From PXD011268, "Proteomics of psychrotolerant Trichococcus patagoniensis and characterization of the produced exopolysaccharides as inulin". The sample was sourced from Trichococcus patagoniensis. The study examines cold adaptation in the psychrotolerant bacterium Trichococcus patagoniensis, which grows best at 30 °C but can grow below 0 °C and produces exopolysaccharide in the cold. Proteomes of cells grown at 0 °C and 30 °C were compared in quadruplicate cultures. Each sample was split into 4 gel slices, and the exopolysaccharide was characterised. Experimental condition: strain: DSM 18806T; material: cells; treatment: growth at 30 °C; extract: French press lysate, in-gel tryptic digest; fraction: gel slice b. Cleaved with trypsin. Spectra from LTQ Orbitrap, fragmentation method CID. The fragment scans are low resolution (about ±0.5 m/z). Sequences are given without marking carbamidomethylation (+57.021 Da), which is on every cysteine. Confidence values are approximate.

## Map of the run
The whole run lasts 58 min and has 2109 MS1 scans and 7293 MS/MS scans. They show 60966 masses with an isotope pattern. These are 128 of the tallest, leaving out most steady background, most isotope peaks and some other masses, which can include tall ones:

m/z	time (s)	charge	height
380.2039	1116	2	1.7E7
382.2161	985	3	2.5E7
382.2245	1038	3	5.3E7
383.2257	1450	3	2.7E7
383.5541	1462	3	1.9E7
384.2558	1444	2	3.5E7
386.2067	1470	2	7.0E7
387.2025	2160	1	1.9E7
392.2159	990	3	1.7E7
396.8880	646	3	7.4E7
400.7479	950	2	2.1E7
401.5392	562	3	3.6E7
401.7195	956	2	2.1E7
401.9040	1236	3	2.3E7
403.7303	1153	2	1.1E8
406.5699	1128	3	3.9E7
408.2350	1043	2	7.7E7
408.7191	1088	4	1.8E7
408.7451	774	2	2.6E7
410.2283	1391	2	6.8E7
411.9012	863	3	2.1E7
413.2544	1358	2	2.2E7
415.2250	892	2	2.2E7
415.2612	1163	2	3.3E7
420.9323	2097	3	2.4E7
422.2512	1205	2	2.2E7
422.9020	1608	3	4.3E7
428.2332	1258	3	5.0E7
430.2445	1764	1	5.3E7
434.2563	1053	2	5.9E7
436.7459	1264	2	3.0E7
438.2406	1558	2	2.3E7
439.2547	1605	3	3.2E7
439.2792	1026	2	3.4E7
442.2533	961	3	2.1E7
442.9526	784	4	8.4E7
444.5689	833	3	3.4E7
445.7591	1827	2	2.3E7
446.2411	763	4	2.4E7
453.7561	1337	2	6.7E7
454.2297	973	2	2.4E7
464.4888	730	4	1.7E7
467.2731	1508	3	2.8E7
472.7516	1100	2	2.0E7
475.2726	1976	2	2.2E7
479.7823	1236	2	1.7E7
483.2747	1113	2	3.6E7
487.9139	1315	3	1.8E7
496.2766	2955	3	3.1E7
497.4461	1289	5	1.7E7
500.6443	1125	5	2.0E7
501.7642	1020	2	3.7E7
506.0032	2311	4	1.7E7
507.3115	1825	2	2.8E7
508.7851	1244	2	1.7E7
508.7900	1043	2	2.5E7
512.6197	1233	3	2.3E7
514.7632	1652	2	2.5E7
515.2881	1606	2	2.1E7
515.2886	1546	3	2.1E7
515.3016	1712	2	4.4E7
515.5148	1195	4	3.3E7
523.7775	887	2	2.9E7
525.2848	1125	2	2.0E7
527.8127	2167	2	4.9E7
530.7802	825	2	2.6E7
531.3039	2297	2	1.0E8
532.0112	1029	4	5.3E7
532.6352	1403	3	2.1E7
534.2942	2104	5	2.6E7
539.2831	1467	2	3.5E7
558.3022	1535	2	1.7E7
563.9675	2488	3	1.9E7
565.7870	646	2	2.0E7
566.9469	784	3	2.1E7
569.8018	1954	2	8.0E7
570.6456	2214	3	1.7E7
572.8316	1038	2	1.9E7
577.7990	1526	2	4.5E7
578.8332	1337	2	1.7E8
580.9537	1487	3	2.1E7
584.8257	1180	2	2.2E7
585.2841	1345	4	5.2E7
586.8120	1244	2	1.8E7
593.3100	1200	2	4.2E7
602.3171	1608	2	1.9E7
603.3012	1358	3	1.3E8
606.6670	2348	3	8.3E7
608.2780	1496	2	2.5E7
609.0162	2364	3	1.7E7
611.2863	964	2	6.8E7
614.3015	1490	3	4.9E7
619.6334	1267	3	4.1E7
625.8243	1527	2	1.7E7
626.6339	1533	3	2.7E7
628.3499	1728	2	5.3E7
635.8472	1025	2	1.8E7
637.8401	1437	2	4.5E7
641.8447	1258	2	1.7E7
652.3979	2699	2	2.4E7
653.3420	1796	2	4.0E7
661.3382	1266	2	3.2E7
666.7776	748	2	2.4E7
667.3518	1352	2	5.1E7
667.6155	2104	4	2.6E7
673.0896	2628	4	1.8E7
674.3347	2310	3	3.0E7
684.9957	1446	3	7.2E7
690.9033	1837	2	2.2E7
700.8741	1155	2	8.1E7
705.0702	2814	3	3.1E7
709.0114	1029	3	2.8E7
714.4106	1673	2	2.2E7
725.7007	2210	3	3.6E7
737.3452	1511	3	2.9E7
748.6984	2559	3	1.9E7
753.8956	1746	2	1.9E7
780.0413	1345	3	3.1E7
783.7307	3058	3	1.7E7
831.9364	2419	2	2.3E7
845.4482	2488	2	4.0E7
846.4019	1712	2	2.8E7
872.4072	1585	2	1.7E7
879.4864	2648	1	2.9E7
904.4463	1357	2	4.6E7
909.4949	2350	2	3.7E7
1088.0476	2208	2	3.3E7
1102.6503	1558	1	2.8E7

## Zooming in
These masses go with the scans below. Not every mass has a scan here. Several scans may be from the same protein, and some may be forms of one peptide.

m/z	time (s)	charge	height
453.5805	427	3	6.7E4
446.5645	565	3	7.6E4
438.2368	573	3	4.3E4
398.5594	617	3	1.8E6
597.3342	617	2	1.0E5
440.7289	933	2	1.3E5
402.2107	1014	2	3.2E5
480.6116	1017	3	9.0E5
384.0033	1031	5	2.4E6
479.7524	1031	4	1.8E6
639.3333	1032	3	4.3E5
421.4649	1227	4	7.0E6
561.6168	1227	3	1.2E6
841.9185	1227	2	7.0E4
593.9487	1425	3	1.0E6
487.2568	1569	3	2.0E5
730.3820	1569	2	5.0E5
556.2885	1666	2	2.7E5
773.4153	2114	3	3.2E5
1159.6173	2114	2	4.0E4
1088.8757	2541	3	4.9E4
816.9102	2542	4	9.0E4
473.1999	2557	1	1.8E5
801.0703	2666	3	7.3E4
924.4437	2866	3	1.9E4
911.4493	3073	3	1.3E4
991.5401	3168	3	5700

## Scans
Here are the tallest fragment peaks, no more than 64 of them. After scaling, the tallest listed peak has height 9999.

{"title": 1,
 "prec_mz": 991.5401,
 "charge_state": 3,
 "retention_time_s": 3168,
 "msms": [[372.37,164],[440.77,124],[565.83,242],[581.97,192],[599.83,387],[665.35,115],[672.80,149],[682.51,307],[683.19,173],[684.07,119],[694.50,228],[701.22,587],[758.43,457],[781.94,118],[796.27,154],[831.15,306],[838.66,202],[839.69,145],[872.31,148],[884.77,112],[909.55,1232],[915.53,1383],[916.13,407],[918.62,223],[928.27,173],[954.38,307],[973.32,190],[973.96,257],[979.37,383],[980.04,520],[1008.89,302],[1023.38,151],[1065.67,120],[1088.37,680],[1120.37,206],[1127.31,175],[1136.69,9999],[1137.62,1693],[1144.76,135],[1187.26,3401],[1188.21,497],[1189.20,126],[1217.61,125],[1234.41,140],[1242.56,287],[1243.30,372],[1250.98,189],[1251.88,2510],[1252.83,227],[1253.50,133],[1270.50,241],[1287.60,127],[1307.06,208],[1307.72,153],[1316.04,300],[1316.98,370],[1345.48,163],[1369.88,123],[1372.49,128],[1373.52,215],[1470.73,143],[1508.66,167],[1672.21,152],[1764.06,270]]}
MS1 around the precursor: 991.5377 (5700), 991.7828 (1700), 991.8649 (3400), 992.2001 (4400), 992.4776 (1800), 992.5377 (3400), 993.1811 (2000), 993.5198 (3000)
Labelled peaks: y19++ = 918.62 | y22++ = 1088.37 | y23++ = 1136.69 | y24++ = 1187.26 | y25++ = 1251.88 | y26++ = 1316.04 | y27+++ = 915.53 | b6 = 701.22 | y25-H2O++ = 1242.56 | y26-H2O++ = 1307.06 | y19-H2O++ or y27-H2O+++ = 909.55
First choice: EVLEETPPEISADVIDHGIVLTGGGALLK, 90%
Protein: Cell shape-determining protein MreB (mreB, A0A2T5IR81)

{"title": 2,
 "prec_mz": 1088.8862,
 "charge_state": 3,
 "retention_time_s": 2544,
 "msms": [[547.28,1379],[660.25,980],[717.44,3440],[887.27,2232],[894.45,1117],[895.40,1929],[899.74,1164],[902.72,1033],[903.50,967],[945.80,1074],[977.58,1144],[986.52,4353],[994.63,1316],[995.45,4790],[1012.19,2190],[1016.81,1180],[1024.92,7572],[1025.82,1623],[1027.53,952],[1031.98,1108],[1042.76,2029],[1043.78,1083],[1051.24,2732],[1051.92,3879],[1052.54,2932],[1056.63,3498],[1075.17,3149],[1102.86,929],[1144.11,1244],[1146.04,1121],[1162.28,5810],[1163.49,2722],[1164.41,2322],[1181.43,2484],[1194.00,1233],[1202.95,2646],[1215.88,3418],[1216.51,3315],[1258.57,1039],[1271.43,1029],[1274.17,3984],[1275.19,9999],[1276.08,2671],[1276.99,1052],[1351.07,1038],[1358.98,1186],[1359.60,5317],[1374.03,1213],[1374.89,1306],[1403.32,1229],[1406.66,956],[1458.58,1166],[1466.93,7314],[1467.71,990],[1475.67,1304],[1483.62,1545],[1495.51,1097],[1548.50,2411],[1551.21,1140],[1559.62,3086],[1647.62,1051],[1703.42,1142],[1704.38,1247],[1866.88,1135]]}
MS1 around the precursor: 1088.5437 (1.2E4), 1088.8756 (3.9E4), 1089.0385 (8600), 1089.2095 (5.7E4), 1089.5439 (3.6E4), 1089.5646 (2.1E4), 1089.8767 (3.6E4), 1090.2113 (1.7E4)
Labelled peaks: y5 = 547.28 | y6 = 660.25 | y7 = 717.44 | y11 = 1075.17 | y12 = 1162.28 | y15 = 1475.67 | y20++ = 1024.92 | y23++ = 1202.95 | y28++ = 1483.62 | y29+++ = 1027.53 | y30+++ = 1051.24 | b11 = 1216.51 | b16++ = 895.40 | b17++ = 945.80 | b18++ = 995.45 | b19++ = 1051.92 | b22++ = 1181.43 | b24++ = 1274.17 | b26++ = 1359.60 | b27++ = 1403.32 | b28++ = 1466.93 | b29++ = 1495.51 | b30++ = 1559.62 | y23-H2O++ = 1194.00 | b18-H2O++ = 986.52
First choice: LANADDFISRLPQGYQTVISGDGEGLSQGQK, 99%
Protein: ATP-binding cassette subfamily B protein (C8U37_103190, A0A2T5IPP5)

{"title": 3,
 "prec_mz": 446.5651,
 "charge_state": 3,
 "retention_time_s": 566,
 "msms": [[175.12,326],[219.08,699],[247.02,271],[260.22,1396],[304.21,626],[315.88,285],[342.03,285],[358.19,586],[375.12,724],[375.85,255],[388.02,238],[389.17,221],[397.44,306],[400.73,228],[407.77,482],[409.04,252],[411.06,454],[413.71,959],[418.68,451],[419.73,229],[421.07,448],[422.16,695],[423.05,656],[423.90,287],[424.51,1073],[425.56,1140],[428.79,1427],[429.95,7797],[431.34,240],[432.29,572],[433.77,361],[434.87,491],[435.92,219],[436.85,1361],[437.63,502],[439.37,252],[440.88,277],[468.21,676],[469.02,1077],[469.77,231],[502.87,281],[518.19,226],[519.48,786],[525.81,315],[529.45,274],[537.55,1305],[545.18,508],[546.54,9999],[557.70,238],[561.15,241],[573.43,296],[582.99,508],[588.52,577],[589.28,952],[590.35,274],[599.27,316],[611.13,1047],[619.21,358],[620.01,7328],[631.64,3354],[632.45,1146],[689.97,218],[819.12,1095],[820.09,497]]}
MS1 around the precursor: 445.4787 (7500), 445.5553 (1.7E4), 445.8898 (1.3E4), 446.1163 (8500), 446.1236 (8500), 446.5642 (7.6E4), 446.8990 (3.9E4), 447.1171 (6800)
Labelled peaks: y1 = 175.12 | y4++ = 260.22 | y9++ = 546.54 | y10++ = 620.01 | y10+++ = 413.71 | b5 = 589.28 | y9-H2O++ = 537.55 | y10-H2O++ = 611.13 | b5 13C = 590.35
First choice: VFGRETESKER, 99%
Protein: ATP-binding cassette subfamily B protein (C8U37_103190, A0A2T5IPP5)

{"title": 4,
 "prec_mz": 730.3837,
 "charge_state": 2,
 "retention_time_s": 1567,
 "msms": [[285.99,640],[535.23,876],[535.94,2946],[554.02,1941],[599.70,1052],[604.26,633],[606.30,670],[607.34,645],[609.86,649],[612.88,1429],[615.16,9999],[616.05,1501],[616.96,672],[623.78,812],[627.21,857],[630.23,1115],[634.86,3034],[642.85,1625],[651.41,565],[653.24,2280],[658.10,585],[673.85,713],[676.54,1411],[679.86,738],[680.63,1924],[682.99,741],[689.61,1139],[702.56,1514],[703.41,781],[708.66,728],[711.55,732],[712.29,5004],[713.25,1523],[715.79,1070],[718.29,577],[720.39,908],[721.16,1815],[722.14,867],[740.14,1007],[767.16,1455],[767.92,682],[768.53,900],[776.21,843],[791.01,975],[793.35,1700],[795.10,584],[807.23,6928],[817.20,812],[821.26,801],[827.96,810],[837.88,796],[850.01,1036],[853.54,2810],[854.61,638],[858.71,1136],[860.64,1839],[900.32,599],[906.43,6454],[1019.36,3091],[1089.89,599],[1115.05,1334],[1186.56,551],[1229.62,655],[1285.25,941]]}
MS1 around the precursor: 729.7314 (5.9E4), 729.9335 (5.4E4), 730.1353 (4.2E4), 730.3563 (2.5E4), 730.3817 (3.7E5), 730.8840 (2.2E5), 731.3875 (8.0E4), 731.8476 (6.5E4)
Labelled peaks: y6 = 720.39 | y7 = 807.23 | y8 = 906.43 | y9 = 1019.36 | y11 = 1229.62 | y11++ = 615.16 | b5 = 554.02 | b6 = 653.24 | b7 = 740.14 | b8 = 900.32 | y11-H2O++ = 606.30 | precursor-H2O++ = 721.16
First choice: ETPIIVSCQSGLR, 98%
Protein: NADPH-dependent 2,4-dienoyl-CoA reductase/sulfur reductase-like enzyme (C8U37_10398, A0A2T5IPG5)

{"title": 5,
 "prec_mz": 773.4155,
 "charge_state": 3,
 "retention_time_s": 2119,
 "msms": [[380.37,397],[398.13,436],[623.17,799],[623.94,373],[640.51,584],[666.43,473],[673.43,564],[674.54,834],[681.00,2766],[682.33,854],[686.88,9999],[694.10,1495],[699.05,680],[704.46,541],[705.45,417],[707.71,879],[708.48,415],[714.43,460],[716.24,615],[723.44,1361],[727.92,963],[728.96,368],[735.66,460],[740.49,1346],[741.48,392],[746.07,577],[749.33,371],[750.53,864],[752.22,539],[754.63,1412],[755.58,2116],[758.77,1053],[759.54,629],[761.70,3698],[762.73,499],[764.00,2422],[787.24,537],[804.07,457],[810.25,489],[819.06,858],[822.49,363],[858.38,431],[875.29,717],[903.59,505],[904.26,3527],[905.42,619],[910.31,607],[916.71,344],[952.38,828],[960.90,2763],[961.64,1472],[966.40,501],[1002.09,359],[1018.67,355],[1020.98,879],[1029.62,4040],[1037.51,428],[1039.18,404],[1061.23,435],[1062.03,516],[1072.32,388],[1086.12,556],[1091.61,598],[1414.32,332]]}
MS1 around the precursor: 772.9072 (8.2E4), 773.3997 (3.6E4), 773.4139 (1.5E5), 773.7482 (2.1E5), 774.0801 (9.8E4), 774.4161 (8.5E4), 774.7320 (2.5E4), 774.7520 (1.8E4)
Labelled peaks: y5 = 623.17 | y6 = 694.10 | y8 = 904.26 | y14++ = 754.63 | y15++ = 819.06 | y16++ = 875.29 | y18++ = 960.90 | y19++ = 1029.62 | y19+++ = 686.88 | y20++ = 1086.12 | b6 = 682.33 | b8 = 910.31 | b9 = 1039.18 | b13 = 1414.32 | b13++ = 707.71 | b17++ = 916.71 | b18++ = 966.40 | b20++ = 1072.32 | y18-NH3++ or y18-H2O++ = 952.38 | y19-NH3++ or y19-H2O++ = 1020.98 | y8 13C = 905.42
First choice: FIHNGIEVESSSNPLAHVVLR, 99%
Protein: Phospho-2-dehydro-3-deoxyheptonate aldolase (C8U37_11281, A0A2T5IJ43)

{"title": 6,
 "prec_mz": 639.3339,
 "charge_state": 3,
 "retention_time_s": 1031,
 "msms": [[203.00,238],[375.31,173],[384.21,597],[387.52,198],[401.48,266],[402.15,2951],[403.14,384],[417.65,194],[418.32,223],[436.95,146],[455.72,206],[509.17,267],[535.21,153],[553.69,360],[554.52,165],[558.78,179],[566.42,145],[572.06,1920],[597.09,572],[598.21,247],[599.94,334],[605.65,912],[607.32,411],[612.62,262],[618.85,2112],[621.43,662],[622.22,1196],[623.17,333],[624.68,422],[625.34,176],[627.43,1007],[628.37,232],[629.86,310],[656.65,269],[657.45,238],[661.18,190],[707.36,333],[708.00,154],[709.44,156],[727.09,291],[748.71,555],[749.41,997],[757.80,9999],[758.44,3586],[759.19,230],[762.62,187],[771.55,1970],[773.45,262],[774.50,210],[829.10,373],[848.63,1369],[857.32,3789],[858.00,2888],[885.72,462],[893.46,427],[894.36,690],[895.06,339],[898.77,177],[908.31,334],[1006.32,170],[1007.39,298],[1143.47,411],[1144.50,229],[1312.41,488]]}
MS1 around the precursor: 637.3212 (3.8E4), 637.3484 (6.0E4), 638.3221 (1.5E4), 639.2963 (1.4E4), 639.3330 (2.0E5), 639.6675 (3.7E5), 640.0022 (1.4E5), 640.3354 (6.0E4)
Labelled peaks: y4 = 402.15 | y7 = 773.45 | y8++ = 455.72 | y14++ = 771.55 | y15++ = 829.10 | y17+++ = 605.65 | b2 = 203.00 | b11 = 1143.47 | b14++ = 757.80 | b17++ = 885.72 | y4-H2O = 384.21 | y16+++ or b11++ = 572.06 | b12-H2O++ or y6-H2O = 627.43 | y16-H2O++ or b16-NH3++ = 848.63 | y16++ or b16++ = 857.32 | y4 13C = 403.14 | b11 13C = 1144.50
First choice: TTGDGYKGLLHKQDPTGK, 99%
Protein: Phospho-2-dehydro-3-deoxyheptonate aldolase (C8U37_11281, A0A2T5IJ43)

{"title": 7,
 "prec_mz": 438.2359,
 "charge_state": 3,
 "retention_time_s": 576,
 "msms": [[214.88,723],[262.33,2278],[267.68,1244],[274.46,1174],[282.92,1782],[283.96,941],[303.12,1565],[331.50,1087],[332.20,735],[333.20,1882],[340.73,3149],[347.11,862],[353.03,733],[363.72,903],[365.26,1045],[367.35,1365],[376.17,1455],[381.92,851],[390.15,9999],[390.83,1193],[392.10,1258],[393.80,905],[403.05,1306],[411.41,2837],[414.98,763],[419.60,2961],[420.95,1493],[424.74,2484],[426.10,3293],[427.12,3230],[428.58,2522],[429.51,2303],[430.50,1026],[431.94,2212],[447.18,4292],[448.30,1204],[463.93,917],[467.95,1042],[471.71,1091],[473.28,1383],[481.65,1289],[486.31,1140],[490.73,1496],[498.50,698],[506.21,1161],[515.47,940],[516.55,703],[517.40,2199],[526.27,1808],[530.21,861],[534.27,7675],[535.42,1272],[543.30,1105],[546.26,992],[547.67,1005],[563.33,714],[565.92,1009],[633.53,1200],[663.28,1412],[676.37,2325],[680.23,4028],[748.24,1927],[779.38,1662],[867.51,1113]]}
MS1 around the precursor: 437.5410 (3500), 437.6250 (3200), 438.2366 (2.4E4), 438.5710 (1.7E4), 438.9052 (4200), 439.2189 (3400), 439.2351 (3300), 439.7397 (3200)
Labelled peaks: y3 = 333.20 | y4 = 447.18 | y5 = 534.27 | y7 = 748.24 | y10++ = 543.30 | b3 = 365.26 | b6 = 680.23 | b6++ = 340.73 | b7 = 779.38 | b7++ = 390.15 | b9++ = 490.73 | b10++ = 526.27 | y4 13C = 448.30 | y5 13C = 535.42
First choice: KVHVTDVSNASR, 99%
Protein: Glycerol kinase (glpK, A0A2T5IMD9)

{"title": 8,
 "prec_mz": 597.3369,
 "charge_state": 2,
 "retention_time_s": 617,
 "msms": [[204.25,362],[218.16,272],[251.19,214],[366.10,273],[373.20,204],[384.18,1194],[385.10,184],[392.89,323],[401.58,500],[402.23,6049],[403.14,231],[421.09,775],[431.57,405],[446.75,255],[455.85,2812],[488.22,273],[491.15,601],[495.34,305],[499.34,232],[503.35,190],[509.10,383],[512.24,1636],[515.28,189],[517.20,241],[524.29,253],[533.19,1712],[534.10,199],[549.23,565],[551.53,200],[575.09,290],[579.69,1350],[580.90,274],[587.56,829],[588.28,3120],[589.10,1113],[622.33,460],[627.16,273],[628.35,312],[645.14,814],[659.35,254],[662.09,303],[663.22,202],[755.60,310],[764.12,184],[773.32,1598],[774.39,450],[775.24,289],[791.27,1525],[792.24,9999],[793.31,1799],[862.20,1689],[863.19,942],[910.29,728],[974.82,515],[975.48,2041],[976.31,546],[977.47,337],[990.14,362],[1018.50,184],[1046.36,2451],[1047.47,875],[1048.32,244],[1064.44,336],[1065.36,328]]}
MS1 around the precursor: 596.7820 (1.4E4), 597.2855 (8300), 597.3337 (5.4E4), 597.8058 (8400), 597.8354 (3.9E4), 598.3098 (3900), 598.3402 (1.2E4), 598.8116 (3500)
Relative to scan 6, this peptide measures about 722.32 Da lighter. Recurring here: that scan's y4, y7 and y8++. Moved by the same mass: scan 6's b11 to 421.09 (b4 here).
Labelled peaks: y4 = 402.23 | y5 = 517.20 | y6 = 645.14 | y7 = 773.32 | y8 = 910.29 | y8++ = 455.85 | y9++ = 512.24 | b4 = 421.09 | b5 = 549.23 | b7 = 792.24 | b10 = 1047.47 | y4-H2O = 384.18 | y6-H2O = 627.16 | b6-H2O = 659.35 | precursor-H2O++ = 588.28 | b7 13C = 793.31 | b10 13C = 1048.32
First choice: GLLHKQDPTGK, 99%
Protein: Phospho-2-dehydro-3-deoxyheptonate aldolase (C8U37_11281, A0A2T5IJ43)

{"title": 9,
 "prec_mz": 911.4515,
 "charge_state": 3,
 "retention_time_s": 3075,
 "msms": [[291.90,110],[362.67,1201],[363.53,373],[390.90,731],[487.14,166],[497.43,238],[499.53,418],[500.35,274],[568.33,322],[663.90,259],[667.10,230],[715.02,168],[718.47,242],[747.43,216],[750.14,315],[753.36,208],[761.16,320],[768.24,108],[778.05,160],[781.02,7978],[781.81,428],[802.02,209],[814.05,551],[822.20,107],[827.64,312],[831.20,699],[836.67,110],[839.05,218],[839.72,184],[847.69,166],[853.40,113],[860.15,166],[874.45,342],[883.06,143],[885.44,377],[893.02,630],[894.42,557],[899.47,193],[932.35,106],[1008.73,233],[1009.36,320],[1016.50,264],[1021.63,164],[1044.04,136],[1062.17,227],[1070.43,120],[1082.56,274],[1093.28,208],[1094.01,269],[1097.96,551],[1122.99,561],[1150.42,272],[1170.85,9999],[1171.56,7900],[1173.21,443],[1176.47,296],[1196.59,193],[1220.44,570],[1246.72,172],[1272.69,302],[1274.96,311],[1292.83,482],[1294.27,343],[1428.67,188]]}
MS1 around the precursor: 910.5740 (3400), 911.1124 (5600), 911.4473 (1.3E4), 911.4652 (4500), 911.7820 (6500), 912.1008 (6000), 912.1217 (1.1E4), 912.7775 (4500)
Labelled peaks: -
First choice: no reliable match

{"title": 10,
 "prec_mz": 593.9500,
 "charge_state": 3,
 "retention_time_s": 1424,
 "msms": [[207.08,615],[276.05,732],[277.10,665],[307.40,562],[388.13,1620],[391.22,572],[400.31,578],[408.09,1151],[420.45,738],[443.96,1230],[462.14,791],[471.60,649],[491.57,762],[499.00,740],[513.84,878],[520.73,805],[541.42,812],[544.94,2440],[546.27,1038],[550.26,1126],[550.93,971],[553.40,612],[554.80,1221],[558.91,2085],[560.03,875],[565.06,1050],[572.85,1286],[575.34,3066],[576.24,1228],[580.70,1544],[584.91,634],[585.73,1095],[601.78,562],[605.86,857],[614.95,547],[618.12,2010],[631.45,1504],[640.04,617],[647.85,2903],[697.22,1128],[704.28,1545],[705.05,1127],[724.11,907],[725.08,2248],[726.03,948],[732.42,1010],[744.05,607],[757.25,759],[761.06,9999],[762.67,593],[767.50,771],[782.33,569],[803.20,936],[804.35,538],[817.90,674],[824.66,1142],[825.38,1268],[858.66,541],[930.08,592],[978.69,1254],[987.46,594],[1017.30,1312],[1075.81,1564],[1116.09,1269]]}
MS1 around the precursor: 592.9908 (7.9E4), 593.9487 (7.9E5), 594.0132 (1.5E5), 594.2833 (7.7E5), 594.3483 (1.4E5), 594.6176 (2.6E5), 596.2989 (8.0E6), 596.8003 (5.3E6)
Labelled peaks: y4 = 388.13 | y5++ = 276.05 | y14+++ = 520.73 | b9 = 987.46 | b10++ = 558.91 | b12++ = 697.22 | b13++ = 732.42
First choice: YGNLHASDEEIYAAAR, 75%; alternatively anything else, 25%
Protein: ATP-binding cassette subfamily B protein (C8U37_103190, A0A2T5IPP5), if the peptide is right

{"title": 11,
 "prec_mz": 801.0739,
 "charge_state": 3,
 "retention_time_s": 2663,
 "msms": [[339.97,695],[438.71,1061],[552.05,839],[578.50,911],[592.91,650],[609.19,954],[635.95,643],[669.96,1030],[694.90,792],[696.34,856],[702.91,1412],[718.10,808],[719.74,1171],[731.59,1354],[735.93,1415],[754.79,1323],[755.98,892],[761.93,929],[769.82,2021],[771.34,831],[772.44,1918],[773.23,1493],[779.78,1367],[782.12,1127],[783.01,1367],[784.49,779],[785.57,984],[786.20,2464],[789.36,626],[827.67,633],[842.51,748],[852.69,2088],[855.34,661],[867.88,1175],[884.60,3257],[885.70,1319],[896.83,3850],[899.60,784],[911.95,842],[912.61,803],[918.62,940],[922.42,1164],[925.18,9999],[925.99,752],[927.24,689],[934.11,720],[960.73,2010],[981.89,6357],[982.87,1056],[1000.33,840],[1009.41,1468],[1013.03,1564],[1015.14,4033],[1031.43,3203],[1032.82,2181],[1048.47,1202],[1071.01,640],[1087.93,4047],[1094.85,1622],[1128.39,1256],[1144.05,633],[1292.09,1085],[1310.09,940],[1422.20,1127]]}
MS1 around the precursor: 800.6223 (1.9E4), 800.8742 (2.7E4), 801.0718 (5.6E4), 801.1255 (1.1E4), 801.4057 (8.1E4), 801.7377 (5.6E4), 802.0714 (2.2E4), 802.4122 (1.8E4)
Labelled peaks: y15++ = 896.83 | y16++ = 925.18 | y17++ = 981.89 | y18++ = 1031.43 | y19++ = 1087.93 | b17++ = 918.62
First choice: ILLVIGPCSAHDEEAVMEYVR, 99%
Protein: Phospho-2-dehydro-3-deoxyheptonate aldolase (C8U37_11281, A0A2T5IJ43)

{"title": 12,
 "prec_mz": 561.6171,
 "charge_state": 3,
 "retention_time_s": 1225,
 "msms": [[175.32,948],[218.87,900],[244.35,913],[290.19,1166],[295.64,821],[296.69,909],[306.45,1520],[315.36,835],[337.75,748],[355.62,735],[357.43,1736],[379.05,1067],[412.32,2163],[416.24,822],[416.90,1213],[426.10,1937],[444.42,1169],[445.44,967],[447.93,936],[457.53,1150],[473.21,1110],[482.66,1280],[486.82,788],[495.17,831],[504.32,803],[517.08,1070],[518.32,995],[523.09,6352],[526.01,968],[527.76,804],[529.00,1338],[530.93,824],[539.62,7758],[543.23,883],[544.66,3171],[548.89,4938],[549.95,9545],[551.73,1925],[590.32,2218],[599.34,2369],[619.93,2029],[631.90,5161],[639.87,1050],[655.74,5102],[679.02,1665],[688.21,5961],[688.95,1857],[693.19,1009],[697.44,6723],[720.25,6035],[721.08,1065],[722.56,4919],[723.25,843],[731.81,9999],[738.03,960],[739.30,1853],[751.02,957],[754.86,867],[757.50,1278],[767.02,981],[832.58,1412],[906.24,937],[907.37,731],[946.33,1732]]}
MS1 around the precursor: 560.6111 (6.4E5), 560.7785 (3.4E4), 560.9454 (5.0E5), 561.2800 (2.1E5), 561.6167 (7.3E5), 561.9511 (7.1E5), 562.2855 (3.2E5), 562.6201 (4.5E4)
Labelled peaks: y2 = 290.19 | y5 = 590.32 | y7 = 832.58 | y7++ = 416.90 | y8++ = 473.21 | y9++ = 530.93 | y10++ = 599.34 | y11++ = 655.74 | b8++ = 482.66 | b11++ = 639.87 | b12++ = 697.44 | b13++ = 754.86 | y12++ or b6-H2O = 720.25
First choice: DKELHDIIEGKDDR, 99%
Protein: Phospho-2-dehydro-3-deoxyheptonate aldolase (C8U37_11281, A0A2T5IJ43)

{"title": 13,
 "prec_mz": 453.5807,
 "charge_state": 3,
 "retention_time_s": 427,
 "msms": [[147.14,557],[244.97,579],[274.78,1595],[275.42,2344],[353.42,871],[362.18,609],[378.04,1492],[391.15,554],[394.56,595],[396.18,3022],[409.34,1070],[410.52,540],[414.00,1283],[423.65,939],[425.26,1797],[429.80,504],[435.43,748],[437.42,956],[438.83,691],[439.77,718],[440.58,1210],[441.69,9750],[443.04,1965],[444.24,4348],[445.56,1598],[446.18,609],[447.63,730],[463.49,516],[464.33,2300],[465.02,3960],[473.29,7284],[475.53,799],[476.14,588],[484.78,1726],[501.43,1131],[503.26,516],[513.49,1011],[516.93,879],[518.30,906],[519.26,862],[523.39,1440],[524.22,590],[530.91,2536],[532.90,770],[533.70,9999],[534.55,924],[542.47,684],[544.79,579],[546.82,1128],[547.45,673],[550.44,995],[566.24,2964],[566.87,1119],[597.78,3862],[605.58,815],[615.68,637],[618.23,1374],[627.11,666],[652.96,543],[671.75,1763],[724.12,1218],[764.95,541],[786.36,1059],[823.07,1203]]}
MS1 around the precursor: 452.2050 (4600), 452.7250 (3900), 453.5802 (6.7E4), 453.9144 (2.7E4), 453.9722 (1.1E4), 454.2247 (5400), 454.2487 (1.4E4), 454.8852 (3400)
Labelled peaks: y1 = 147.14 | y5 = 618.23 | y7++ = 409.34 | y8++ = 473.29 | y9++ = 530.91 | y10++ = 566.24 | y10+++ = 378.04 | y11++ = 615.68 | b4 = 414.00 | b4-H2O = 396.18 | b10-H2O++ = 533.70 | b11-H2O++ = 597.78 | precursor-H2O+++ = 447.63
First choice: QVADQKAVEDKK, 99%
Protein: Peptidoglycan hydrolase CwlO-like protein (C8U37_10364, A0A2T5IPG4)

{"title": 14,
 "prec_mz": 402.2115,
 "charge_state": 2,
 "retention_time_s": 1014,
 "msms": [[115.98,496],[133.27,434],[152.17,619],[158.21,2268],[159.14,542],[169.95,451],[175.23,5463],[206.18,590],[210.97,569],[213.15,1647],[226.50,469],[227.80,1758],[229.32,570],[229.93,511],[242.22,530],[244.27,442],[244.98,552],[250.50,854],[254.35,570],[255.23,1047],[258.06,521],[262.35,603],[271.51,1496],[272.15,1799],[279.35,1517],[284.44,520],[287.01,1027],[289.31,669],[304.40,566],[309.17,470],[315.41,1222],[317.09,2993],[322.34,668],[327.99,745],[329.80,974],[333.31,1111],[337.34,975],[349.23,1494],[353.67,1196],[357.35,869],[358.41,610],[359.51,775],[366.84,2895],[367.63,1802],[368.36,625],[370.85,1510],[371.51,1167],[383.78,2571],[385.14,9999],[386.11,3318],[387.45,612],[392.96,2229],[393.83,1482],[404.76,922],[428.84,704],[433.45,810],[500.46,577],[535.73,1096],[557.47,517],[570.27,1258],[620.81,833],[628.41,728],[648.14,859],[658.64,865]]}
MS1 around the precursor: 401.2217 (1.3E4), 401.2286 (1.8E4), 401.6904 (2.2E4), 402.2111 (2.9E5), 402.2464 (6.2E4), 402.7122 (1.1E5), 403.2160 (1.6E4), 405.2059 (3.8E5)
Labelled peaks: -
First choice: no reliable match

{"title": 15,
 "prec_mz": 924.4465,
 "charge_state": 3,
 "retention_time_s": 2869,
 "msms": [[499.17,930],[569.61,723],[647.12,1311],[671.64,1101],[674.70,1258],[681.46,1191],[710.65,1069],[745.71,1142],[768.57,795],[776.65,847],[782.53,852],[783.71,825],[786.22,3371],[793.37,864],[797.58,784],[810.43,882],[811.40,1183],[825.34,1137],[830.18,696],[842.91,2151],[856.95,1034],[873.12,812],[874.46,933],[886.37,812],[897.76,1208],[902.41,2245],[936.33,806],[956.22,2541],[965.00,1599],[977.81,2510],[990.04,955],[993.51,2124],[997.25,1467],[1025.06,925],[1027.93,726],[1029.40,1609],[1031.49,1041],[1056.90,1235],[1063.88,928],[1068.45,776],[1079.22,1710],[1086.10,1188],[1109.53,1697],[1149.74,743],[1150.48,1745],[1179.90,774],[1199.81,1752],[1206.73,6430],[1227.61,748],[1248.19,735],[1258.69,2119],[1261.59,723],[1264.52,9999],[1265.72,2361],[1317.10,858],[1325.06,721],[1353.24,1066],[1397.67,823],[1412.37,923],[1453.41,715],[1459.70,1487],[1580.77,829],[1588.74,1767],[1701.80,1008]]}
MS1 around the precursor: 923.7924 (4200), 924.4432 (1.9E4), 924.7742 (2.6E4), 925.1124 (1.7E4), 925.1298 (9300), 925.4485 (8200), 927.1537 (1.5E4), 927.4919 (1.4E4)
Labelled peaks: -
First choice: not identified

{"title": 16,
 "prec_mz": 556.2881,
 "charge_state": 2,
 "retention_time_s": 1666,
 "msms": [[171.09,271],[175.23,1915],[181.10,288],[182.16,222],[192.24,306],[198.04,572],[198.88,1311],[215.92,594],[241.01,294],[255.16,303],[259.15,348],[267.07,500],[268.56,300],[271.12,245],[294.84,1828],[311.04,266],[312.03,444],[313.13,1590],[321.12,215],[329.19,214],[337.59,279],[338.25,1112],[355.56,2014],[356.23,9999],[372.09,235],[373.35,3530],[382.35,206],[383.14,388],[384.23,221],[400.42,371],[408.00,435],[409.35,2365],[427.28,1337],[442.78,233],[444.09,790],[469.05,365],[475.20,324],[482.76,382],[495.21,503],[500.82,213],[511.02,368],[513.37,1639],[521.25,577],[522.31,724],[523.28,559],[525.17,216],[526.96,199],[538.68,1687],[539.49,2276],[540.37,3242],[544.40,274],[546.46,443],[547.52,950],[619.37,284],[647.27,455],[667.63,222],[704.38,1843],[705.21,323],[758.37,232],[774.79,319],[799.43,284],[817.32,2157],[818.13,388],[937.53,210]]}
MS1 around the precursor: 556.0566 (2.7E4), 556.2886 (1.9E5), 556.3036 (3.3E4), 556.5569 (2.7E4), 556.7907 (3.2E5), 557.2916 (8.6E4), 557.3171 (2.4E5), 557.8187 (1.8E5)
Labelled peaks: y1 = 175.23 | y2 = 338.25 | y3 = 475.20 | y5 = 647.27 | y6 = 704.38 | y7 = 817.32 | y7++ = 409.35 | b8 = 937.53 | y7-H2O = 799.43 | b6-H2O = 619.37 | precursor-H2O++ = 547.52 | y6 13C = 705.21 | y7 13C = 818.13
First choice: FFLGTAHYR, 99%
Protein: Cysteine--tRNA ligase (cysS, A0A2T5IJH0)

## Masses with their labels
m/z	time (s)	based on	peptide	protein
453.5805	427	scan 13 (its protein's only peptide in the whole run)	QVADQKAVEDKK	Peptidoglycan hydrolase CwlO-like protein (A0A2T5IPG4) (rests on one peptide)
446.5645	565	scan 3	VFGRETESKER	ATP-binding cassette subfamily B protein (A0A2T5IPP5)
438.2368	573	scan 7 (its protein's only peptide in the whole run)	KVHVTDVSNASR	glpK (rests on one peptide)
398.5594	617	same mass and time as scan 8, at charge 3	GLLHKQDPTGK	Phospho-2-dehydro-3-deoxyheptonate aldolase (A0A2T5IJ43)
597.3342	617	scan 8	GLLHKQDPTGK	Phospho-2-dehydro-3-deoxyheptonate aldolase (A0A2T5IJ43)
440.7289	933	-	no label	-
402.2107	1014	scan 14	no label	-
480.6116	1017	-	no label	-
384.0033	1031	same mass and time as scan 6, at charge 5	TTGDGYKGLLHKQDPTGK	Phospho-2-dehydro-3-deoxyheptonate aldolase (A0A2T5IJ43)
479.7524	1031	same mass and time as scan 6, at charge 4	TTGDGYKGLLHKQDPTGK	Phospho-2-dehydro-3-deoxyheptonate aldolase (A0A2T5IJ43)
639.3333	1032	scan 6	TTGDGYKGLLHKQDPTGK	Phospho-2-dehydro-3-deoxyheptonate aldolase (A0A2T5IJ43)
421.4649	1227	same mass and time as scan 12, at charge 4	DKELHDIIEGKDDR	Phospho-2-dehydro-3-deoxyheptonate aldolase (A0A2T5IJ43)
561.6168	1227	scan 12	DKELHDIIEGKDDR	Phospho-2-dehydro-3-deoxyheptonate aldolase (A0A2T5IJ43)
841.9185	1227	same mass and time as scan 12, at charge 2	DKELHDIIEGKDDR	Phospho-2-dehydro-3-deoxyheptonate aldolase (A0A2T5IJ43)
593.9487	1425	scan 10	YGNLHASDEEIYAAAR (uncertain)	ATP-binding cassette subfamily B protein (A0A2T5IPP5), if the peptide is right
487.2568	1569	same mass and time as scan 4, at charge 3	ETPIIVSCQSGLR	NADPH-dependent 2,4-dienoyl-CoA reductase/sulfur reductase-like enzyme (A0A2T5IPG5)
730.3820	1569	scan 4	ETPIIVSCQSGLR	NADPH-dependent 2,4-dienoyl-CoA reductase/sulfur reductase-like enzyme (A0A2T5IPG5)
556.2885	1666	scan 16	FFLGTAHYR	cysS
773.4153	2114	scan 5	FIHNGIEVESSSNPLAHVVLR	Phospho-2-dehydro-3-deoxyheptonate aldolase (A0A2T5IJ43)
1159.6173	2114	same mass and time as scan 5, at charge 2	FIHNGIEVESSSNPLAHVVLR	Phospho-2-dehydro-3-deoxyheptonate aldolase (A0A2T5IJ43)
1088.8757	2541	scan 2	LANADDFISRLPQGYQTVISGDGEGLSQGQK	ATP-binding cassette subfamily B protein (A0A2T5IPP5)
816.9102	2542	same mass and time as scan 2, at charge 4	LANADDFISRLPQGYQTVISGDGEGLSQGQK	ATP-binding cassette subfamily B protein (A0A2T5IPP5)
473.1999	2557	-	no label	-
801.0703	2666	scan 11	ILLVIGPCSAHDEEAVMEYVR	Phospho-2-dehydro-3-deoxyheptonate aldolase (A0A2T5IJ43)
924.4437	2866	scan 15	no label	-
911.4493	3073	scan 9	no label	-
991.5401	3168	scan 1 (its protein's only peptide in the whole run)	EVLEETPPEISADVIDHGIVLTGGGALLK	mreB (rests on one peptide)

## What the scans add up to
- Scans 2 and 3: 2 peptides of ATP-binding cassette subfamily B protein (C8U37_103190, A0A2T5IPP5). These scans cover residues 231-241 and 501-531 of its 628 residues. Scan 10 may belong here too.
- Scans 5, 6, 8, 11 and 12: 5 peptides of Phospho-2-dehydro-3-deoxyheptonate aldolase (C8U37_11281, A0A2T5IJ43). These scans cover residues 33-67, 93-110 and 204-224 of its 342 residues.